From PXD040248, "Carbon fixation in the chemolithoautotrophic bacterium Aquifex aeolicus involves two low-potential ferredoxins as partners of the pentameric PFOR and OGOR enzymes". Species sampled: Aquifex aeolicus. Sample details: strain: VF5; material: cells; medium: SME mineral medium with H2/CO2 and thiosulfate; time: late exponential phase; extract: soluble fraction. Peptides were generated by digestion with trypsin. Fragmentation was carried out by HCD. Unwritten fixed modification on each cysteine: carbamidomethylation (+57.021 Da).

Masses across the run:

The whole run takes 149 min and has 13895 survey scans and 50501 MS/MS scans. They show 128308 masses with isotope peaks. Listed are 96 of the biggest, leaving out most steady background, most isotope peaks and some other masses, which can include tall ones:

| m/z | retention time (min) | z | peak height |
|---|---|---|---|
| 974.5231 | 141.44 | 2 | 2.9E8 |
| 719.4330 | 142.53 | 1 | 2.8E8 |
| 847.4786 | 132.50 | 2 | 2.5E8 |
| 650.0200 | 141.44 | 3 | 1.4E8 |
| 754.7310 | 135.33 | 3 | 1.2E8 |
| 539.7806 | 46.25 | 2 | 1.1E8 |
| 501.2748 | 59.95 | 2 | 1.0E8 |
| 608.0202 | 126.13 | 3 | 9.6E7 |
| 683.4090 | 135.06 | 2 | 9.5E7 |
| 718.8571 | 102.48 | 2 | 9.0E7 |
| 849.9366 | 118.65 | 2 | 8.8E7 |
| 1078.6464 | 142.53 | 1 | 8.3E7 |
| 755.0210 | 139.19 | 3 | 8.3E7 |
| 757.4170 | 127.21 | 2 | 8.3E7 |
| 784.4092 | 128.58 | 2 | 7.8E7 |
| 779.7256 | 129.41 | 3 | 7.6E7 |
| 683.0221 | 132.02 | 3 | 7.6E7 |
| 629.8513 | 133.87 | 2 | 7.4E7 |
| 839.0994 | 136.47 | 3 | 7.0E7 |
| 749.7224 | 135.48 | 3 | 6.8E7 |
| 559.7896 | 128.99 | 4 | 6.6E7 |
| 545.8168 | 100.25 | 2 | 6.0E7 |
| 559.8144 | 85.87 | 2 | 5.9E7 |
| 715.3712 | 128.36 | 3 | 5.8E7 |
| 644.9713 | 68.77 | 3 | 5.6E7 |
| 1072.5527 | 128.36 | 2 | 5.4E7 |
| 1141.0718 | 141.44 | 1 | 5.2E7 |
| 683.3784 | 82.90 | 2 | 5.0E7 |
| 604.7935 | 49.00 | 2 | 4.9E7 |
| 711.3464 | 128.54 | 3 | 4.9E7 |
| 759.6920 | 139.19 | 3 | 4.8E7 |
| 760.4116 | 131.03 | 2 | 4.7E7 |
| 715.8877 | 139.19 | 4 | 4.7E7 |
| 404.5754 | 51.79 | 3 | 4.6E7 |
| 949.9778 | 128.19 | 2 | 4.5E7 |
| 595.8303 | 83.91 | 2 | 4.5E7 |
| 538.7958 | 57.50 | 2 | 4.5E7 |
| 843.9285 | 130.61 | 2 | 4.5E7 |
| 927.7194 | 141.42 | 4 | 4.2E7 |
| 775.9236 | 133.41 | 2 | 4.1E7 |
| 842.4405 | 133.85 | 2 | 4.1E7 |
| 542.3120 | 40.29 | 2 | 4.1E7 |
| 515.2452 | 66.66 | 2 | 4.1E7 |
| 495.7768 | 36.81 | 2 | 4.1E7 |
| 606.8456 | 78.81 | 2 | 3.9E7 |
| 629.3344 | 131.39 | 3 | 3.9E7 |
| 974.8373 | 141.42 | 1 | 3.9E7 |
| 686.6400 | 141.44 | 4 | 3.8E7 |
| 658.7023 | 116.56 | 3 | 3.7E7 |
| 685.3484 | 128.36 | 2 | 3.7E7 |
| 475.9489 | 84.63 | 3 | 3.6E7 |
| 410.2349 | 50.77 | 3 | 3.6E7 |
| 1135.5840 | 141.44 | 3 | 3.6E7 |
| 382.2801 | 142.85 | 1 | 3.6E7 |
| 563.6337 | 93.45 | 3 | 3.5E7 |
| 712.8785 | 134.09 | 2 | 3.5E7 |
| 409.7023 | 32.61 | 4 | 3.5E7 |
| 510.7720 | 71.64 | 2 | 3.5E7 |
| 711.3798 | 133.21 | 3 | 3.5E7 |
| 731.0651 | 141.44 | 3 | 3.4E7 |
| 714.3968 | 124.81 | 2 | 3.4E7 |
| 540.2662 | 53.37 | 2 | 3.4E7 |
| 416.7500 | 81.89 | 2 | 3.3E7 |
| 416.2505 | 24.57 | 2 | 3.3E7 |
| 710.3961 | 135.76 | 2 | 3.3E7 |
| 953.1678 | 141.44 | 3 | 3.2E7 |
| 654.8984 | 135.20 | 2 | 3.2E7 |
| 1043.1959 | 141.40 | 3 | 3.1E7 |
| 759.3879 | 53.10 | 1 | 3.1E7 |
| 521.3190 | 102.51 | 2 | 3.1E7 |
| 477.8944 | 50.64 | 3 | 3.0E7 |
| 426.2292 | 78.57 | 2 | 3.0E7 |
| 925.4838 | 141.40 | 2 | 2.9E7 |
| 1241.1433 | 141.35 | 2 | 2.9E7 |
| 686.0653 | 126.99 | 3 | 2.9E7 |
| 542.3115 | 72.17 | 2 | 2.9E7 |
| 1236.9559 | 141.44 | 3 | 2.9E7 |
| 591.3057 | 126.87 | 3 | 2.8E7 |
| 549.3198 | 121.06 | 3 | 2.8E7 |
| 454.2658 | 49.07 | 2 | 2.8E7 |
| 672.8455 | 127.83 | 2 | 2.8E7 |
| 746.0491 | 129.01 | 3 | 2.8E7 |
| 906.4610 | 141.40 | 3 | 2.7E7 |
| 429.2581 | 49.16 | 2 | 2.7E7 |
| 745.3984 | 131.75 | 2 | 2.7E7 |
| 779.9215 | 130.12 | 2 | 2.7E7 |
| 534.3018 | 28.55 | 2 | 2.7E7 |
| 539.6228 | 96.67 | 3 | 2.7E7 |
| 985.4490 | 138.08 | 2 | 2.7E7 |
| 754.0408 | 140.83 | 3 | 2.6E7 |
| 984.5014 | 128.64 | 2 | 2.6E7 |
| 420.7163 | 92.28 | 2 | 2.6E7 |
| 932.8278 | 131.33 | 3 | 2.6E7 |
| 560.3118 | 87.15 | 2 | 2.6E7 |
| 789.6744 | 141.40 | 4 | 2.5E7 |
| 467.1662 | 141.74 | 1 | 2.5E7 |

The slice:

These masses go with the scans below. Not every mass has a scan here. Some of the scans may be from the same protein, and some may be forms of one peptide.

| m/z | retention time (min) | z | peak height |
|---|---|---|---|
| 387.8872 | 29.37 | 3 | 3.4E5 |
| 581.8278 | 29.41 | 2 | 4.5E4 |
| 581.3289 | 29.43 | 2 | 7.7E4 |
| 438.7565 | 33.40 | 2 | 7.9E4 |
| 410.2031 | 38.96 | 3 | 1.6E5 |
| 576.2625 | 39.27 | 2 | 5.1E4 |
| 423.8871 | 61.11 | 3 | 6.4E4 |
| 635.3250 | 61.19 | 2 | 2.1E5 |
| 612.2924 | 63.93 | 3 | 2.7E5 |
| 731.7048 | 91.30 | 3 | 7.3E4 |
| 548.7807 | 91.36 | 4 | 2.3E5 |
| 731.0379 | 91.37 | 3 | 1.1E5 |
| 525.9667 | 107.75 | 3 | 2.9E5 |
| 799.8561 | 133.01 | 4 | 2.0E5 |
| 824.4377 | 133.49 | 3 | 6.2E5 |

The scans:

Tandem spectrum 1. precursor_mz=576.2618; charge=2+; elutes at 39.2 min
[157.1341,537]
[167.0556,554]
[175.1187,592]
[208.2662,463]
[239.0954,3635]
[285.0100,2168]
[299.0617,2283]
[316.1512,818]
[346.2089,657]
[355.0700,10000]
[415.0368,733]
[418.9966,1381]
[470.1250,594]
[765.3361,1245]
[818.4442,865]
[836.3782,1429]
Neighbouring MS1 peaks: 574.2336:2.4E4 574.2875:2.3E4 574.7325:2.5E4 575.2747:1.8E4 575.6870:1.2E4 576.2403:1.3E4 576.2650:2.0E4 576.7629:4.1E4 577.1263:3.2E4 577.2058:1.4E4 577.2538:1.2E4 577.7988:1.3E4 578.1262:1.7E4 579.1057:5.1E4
Marked peaks:
mz,ion
836.3782,y7
765.3361,y6
316.1512,b3
346.2089,y3
Candidate sequences:
1) SDLACCVAQK: 85%
From: tRNA dimethylallyltransferase (miaA, O67162)

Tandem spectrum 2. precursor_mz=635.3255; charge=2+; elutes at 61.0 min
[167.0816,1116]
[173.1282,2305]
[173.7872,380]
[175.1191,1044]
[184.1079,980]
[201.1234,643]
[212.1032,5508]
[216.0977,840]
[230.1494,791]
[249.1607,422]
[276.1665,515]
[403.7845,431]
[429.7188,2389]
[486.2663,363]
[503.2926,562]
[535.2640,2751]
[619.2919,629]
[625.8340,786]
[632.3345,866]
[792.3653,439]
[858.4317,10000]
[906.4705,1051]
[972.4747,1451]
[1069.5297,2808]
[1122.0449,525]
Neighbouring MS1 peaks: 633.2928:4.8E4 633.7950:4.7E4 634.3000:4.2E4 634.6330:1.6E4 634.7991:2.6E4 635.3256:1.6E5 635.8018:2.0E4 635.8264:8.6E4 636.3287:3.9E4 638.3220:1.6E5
Marked peaks:
mz,ion
858.4317,y7
212.1032,internal PN
1069.5297,y9
535.2640,y9++
429.7188,y7++
173.1282,a2
972.4747,y8
175.1191,y1
184.1079,internal PN-CO
632.3345,y5
201.1234,b2
503.2926,y4
276.1665,y2
486.2663,y4-NH3
Candidate sequences:
1) SIPNPEEQVTR: 99%
From: RNA polymerase sigma factor SigA (rpoD, O67464)

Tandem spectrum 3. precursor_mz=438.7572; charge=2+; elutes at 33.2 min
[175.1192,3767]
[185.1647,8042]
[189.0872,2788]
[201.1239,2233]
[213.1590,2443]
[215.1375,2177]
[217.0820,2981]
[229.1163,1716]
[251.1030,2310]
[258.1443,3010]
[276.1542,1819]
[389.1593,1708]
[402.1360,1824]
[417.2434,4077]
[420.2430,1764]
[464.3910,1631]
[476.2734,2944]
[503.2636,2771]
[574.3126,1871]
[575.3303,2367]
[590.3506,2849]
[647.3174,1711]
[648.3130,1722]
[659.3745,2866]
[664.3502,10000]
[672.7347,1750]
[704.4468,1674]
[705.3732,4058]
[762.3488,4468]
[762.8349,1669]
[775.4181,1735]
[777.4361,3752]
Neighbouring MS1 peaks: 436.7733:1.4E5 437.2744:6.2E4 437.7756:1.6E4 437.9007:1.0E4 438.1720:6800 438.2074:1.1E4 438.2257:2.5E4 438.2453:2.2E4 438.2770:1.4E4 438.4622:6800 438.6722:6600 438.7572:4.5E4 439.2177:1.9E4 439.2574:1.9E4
Marked peaks:
mz,ion
664.3502,y6
185.1647,a2
777.4361,y7
258.1443,y2-H2O
476.2734,y4
213.1590,b2
276.1542,y2
647.3174,y6-NH3
Candidate sequences:
1) VLSTLSEK: 95%
From: RNA polymerase sigma factor SigA (rpoD, O67464)

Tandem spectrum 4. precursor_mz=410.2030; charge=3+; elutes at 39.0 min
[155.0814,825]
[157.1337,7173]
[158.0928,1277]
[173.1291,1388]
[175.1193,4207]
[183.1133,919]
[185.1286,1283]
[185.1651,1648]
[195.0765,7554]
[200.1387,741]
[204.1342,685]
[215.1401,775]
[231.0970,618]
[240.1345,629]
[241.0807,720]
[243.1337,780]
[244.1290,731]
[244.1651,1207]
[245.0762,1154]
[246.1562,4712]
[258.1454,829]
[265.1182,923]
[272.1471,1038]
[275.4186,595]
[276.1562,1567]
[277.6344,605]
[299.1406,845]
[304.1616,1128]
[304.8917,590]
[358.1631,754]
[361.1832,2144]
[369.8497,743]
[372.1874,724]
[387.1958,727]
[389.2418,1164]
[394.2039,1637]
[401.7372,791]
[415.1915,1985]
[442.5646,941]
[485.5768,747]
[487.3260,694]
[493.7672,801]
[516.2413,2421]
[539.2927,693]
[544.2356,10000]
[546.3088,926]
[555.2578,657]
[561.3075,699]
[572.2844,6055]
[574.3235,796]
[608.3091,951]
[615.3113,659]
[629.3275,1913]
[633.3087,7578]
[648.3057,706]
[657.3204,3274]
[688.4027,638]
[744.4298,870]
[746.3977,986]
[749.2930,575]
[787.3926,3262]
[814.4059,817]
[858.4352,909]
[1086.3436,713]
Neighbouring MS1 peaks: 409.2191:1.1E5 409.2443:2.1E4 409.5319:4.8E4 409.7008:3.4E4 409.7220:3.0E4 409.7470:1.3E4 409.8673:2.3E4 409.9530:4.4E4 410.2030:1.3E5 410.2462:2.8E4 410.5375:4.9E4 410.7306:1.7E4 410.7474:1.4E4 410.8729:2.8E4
Marked peaks:
mz,ion
544.2356,b4
572.2844,y4
246.1562,y2
175.1193,y1
657.3204,b5
516.2413,a4
415.1915,b3
629.3275,a5
158.0928,y1-NH3
814.4059,y6
387.1958,a3
555.2578,y4-NH3
Candidate sequences:
1) REEEIYYAR: 99%
From: RNA polymerase sigma factor SigA (rpoD, O67464)

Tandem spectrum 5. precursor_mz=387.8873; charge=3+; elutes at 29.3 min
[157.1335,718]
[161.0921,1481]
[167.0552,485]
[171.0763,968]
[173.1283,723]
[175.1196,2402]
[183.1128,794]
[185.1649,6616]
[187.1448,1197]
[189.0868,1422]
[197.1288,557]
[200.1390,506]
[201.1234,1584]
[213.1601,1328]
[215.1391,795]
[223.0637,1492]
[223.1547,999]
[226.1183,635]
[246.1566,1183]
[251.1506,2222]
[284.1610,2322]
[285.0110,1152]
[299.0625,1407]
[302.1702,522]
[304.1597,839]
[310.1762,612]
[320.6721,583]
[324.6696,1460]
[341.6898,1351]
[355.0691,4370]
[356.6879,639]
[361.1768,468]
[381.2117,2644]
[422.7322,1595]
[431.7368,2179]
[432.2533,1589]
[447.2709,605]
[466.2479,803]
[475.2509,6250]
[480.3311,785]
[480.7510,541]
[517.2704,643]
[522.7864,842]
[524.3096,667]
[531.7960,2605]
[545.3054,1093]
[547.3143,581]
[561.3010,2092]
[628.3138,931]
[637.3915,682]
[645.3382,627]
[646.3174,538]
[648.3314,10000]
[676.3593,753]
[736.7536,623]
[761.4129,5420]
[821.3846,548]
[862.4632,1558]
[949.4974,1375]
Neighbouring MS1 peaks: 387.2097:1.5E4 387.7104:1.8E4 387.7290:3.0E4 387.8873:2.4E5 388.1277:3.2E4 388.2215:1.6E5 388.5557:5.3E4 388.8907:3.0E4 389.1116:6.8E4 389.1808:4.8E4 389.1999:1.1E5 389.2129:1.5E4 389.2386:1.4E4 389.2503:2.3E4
Against scan 3, the neutral mass is about 285.14 Da heavier. The peaks in common include scan 3's b2. Shifted by that mass: that scan's y2 to 561.3010 (y4 here), y4 to 761.4129 (y6 here), y6 to 949.4974 (y8 here).
Marked peaks:
mz,ion
648.3314,y5
185.1649,a2
475.2509,y8++
761.4129,y6
381.2117,y6++
531.7960,y9++
175.1196,y1
284.1610,internal LST-H2O
431.7368,y7++
561.3010,y4
422.7322,y7-H2O++
432.2533,y3
201.1234,internal LS
862.4632,y7
161.0921,internal ST-CO
324.6696,y5++
189.0868,internal ST
949.4974,y8
213.1601,b2
187.1448,internal TL-CO
171.0763,internal ST-H2O
522.7864,y9-H2O++
304.1597,y2
466.2479,y8-H2O++
215.1391,internal TL
183.1128,internal LS-H2O
173.1283,internal LS-CO
197.1288,internal TL-H2O
302.1702,internal LST
Candidate sequences:
1) VLSTLSEKER: 99%
From: RNA polymerase sigma factor SigA (rpoD, O67464)

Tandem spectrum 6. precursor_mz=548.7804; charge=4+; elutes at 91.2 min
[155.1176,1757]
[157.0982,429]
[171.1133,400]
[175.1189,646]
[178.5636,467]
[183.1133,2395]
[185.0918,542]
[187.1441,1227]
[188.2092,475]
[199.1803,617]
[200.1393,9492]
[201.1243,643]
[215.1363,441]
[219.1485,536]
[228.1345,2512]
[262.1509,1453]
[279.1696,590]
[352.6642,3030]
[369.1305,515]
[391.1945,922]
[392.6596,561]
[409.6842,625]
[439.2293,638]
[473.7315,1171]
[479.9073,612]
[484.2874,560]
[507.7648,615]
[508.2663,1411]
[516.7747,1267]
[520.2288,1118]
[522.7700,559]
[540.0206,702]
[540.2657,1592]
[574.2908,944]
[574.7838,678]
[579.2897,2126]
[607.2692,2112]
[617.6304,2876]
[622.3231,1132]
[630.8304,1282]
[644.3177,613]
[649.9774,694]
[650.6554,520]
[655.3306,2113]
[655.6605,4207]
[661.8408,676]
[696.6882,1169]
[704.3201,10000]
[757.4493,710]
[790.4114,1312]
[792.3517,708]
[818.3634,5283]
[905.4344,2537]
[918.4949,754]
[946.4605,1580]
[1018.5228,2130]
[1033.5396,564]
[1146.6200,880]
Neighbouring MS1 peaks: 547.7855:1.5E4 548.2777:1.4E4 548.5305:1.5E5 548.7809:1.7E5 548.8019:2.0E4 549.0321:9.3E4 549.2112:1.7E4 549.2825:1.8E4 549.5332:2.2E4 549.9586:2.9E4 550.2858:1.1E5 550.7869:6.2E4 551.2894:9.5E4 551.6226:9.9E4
Marked peaks:
mz,ion
704.3201,y6
200.1393,a2
818.3634,y7
655.6605,y16+++ isotope
352.6642,y6++
617.6304,y15+++
228.1345,b2
579.2897,y14+++
655.3306,y16+++
607.2692,y5
946.4605,y8
262.1509,y2
473.7315,y8++
520.2288,y4
391.1945,y3
175.1189,y1
409.6842,y7++
484.2874,internal LDVR
185.0918,internal PS
157.0982,internal PS-CO
Candidate sequences:
1) NLLDVREEYIKNPSEESR at M+1: 99%
From: RNA polymerase sigma factor SigA (rpoD, O67464)

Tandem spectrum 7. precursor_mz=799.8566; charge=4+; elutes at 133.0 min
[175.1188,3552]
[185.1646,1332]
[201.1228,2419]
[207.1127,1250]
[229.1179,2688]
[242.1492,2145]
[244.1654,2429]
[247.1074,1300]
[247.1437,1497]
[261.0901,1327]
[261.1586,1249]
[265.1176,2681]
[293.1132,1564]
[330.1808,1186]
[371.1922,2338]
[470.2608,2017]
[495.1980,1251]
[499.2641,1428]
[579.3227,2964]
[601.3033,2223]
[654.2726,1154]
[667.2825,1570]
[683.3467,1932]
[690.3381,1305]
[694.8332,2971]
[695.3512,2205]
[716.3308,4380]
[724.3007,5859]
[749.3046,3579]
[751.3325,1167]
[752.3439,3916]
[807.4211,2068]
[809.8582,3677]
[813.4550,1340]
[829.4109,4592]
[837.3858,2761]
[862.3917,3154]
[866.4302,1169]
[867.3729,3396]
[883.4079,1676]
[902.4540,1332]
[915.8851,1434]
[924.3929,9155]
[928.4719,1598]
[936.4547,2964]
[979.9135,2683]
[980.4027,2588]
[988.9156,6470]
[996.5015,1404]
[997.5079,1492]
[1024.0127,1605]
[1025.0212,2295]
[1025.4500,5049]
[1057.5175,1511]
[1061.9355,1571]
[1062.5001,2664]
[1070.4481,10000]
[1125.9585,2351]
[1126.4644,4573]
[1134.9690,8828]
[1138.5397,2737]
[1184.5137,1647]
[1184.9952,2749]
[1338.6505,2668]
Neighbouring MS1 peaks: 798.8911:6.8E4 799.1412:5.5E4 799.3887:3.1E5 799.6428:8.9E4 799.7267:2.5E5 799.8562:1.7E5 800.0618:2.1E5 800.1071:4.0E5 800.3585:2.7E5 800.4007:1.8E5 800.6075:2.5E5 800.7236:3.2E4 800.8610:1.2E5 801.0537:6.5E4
Marked peaks:
mz,ion
1070.4481,y16++
924.3929,y14++
1134.9690,y17++
988.9156,y15++
829.4109,b7
1126.4644,y17-NH3++
716.3308,b6
752.3439,y11++
809.8582,y12++
175.1188,y1
867.3729,y13++
694.8332,y10++
579.3227,y4
229.1179,internal EV
979.9135,y15-H2O++
265.1176,internal EY-CO
980.4027,y15-NH3++
201.1228,internal EV-CO
1125.9585,y17-H2O++
371.1922,b3
601.3033,b5
242.1492,b2
470.2608,b4
1184.5137,y18++
928.4719,b8
1061.9355,y16-NH3++
293.1132,internal EY
1057.5175,b9
915.8851,y14-NH3++
499.2641,y7++
Candidate sequences:
1) IQEVMDLVEYENDDDFEDRFDEFKR: 99%
From: RNA polymerase sigma factor SigA (rpoD, O67464)
Likely also present: LFSLLYLSEDNER (2+, m/z 799.91): b2 261.1586, y6 749.3046, y7 862.3917, y8 1025.4500, y9 1138.5397, y11 1338.6505

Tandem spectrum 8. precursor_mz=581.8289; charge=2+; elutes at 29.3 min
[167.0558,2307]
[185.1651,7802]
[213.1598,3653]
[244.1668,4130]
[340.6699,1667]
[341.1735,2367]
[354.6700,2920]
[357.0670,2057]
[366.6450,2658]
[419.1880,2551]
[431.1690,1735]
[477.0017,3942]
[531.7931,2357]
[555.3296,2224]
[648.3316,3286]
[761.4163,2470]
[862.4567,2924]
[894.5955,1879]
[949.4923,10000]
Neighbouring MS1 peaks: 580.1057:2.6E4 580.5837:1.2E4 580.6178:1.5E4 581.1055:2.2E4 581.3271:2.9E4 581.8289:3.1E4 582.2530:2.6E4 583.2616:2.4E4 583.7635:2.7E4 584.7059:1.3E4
Marked peaks:
mz,ion
949.4923,y8
185.1651,a2
213.1598,b2
648.3316,y5
862.4567,y7
761.4163,y6
531.7931,y9++
Candidate sequences:
1) VLSTLSEKER at M+1: 99%
From: RNA polymerase sigma factor SigA (rpoD, O67464)

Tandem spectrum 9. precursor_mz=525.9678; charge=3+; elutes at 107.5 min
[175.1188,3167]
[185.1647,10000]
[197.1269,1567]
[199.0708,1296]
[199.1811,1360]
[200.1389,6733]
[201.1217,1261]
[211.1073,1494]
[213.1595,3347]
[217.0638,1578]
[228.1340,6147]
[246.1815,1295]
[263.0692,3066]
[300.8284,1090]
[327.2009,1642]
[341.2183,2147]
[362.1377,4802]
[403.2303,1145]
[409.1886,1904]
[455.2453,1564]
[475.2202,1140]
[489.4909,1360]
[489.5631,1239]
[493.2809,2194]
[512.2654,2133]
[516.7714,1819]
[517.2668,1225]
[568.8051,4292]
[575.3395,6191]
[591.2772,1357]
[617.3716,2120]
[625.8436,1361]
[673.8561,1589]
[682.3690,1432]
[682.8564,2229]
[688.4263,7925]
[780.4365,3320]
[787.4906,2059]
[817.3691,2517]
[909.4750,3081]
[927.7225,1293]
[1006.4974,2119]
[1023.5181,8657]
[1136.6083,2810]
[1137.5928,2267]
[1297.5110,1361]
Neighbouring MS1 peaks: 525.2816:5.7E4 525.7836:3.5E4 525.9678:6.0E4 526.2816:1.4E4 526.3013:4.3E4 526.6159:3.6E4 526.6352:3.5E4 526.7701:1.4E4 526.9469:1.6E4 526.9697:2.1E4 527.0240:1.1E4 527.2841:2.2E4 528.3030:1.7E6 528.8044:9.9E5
Marked peaks:
mz,ion
185.1647,a2
1023.5181,y8
200.1389,y3-NH3++
228.1340,internal LN
568.8051,y9++
213.1595,b2
780.4365,y6
175.1188,y1
909.4750,y7
1136.6083,y9
341.2183,internal LNL
512.2654,y8++
617.3716,y5
1006.4974,y8-NH3
327.2009,b3
673.8561,y11-NH3++
455.2453,y7++
682.3690,y11++
201.1217,internal SL
Candidate sequences:
1) VLNLINEYNSLKR: 99%
From: RNA polymerase sigma factor SigA (rpoD, O67464)
Likely also present: M[Oxidation]DVISELVK (2+, m/z 525.28): y2 246.1815, b2 263.0692, b3 362.1377, b4 475.2202, y5 575.3395, y6 688.4263, y7 787.4906

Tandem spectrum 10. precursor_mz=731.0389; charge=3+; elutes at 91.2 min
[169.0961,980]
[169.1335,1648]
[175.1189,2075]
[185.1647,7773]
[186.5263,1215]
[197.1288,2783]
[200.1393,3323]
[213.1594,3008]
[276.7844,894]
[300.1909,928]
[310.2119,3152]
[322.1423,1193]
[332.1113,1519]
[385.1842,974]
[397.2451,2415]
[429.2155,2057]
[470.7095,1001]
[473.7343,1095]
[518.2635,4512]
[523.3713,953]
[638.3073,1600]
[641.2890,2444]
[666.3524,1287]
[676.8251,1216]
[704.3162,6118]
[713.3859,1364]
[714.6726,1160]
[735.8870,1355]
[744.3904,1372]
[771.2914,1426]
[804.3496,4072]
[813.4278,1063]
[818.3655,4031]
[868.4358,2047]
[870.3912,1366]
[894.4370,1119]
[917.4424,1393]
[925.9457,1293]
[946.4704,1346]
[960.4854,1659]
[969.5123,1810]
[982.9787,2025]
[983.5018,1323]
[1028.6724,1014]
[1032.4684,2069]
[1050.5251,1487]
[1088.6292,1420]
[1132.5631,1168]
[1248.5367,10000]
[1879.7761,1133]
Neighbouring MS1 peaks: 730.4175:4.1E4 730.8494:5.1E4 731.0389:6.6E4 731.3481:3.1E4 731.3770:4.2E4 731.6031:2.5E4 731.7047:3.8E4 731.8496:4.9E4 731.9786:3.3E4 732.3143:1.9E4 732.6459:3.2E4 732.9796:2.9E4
Marked peaks:
mz,ion
704.3162,y6
818.3655,y7
200.1393,a2
175.1189,y1
868.4358,y14++
969.5123,b8
917.4424,y15-NH3++
744.3904,b12++
735.8870,b12-NH3++
946.4704,y8
925.9457,y15++
1132.5631,b9
473.7343,y8++
Candidate sequences:
1) NLLDVREEYIKNPSEESR: 90%
From: RNA polymerase sigma factor SigA (rpoD, O67464)
Likely also present: VISEDLYSTYDR (2+, m/z 730.85): b2 213.1594, b3 300.1909, y5 641.2890, y6 804.3496, y8 1032.4684, y10 1248.5367

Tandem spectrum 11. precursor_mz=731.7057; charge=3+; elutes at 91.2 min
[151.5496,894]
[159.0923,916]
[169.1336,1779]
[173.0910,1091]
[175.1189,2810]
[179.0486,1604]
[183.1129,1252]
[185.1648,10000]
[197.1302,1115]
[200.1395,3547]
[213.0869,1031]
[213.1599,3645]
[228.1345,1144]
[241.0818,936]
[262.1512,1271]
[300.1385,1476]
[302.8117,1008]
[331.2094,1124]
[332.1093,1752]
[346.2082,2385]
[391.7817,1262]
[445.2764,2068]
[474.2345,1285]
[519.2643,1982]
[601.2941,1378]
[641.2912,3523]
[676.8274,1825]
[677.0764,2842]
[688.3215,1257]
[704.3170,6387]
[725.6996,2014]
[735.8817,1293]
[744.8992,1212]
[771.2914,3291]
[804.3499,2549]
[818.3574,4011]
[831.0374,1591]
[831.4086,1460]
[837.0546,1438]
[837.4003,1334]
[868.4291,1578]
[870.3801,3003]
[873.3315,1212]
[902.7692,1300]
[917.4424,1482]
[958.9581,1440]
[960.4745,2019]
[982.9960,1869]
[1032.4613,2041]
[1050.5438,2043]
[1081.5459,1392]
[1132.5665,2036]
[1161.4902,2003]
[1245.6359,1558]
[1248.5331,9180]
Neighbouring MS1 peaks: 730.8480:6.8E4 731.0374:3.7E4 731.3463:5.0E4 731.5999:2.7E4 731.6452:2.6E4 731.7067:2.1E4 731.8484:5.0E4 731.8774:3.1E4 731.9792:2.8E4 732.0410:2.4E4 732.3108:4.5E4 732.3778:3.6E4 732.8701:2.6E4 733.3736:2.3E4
Marked peaks:
mz,ion
704.3170,y6
818.3574,y7
200.1395,a2
175.1189,y1
1132.5665,b9
868.4291,y14++
1245.6359,b10
917.4424,y15-NH3++
735.8817,b12-NH3++
262.1512,y2
228.1345,b2
Candidate sequences:
1) NLLDVREEYIKNPSEESR at M+2: 90%
From: RNA polymerase sigma factor SigA (rpoD, O67464)

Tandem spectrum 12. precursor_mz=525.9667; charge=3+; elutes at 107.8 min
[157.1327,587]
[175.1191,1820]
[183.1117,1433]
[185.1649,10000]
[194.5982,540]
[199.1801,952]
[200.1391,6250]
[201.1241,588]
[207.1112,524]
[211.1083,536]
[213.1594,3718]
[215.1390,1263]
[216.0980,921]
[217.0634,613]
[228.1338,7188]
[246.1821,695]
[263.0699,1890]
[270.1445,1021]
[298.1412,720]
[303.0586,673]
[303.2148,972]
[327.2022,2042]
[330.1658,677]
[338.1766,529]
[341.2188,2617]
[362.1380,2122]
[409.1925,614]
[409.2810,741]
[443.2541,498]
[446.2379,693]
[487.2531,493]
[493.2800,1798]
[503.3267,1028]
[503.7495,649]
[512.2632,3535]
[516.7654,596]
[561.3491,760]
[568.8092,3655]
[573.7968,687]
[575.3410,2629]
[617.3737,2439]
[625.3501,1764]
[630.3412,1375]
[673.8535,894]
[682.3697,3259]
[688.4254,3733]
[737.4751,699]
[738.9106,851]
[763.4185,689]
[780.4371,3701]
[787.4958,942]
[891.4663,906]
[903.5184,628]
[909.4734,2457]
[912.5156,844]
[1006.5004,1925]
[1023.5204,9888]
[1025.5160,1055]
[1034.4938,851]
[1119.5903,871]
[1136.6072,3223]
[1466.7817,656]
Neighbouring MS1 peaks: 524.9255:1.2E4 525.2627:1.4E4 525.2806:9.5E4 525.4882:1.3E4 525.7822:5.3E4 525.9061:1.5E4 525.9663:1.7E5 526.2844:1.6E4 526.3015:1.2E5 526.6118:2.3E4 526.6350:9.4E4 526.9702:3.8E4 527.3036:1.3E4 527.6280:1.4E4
The same precursor as scan 9 and at about the same time. Recurring here: that scan's y5, y6, y7, y8, y8++, y9, y9++ and y11++.
Marked peaks:
mz,ion
185.1649,a2
1023.5204,y8
228.1338,internal LN
200.1391,y3-NH3++
213.1594,b2
780.4371,y6
568.8092,y9++
512.2632,y8++
682.3697,y11++
1136.6072,y9
341.2188,internal LNL
909.4734,y7
617.3737,y5
327.2022,b3
1006.5004,y8-NH3
175.1191,y1
625.3501,y10++
183.1117,internal SL-H2O
503.3267,y4
303.2148,y2
891.4663,y7-H2O
673.8535,y11-NH3++
1119.5903,y9-NH3
738.9106,y12++
446.2379,y7-H2O++
763.4185,y6-NH3
503.7495,y8-NH3++
201.1241,internal SL
Candidate sequences:
1) VLNLINEYNSLKR: 99%
From: RNA polymerase sigma factor SigA (rpoD, O67464)
Likely also present: M[Oxidation]DVISELVK (2+, m/z 525.28): y2 246.1821, b2 263.0699, b3 362.1380, y5 575.3410, y6 688.4254, y7 787.4958

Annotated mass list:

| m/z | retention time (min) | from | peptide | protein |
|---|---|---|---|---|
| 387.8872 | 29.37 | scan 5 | VLSTLSEKER | rpoD |
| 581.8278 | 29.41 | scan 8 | VLSTLSEKER at M+1 | rpoD |
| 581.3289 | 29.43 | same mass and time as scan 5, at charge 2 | VLSTLSEKER | rpoD |
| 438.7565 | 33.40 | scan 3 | VLSTLSEK | rpoD |
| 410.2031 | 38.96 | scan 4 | REEEIYYAR | rpoD |
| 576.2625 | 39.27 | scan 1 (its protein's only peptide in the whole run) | SDLACCVAQK | miaA (rests on one peptide) |
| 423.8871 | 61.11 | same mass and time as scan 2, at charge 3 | SIPNPEEQVTR | rpoD |
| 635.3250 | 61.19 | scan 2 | SIPNPEEQVTR | rpoD |
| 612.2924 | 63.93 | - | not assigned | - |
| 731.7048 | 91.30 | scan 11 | NLLDVREEYIKNPSEESR at M+2 | rpoD |
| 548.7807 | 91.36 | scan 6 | NLLDVREEYIKNPSEESR at M+1 | rpoD |
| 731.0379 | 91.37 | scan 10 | NLLDVREEYIKNPSEESR | rpoD |
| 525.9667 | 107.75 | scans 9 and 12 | VLNLINEYNSLKR | rpoD |
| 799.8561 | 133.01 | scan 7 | IQEVMDLVEYENDDDFEDRFDEFKR | rpoD |
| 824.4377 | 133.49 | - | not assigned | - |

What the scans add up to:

- Scans 2, 3, 4, 5, 6, 7, 8, 9, 10, 11 and 12: 7 peptides of RNA polymerase sigma factor SigA (rpoD, O67464). These scans cover residues 105-113, 150-174, 189-206, 292-304, 490-500 and 510-519 of its 575 residues.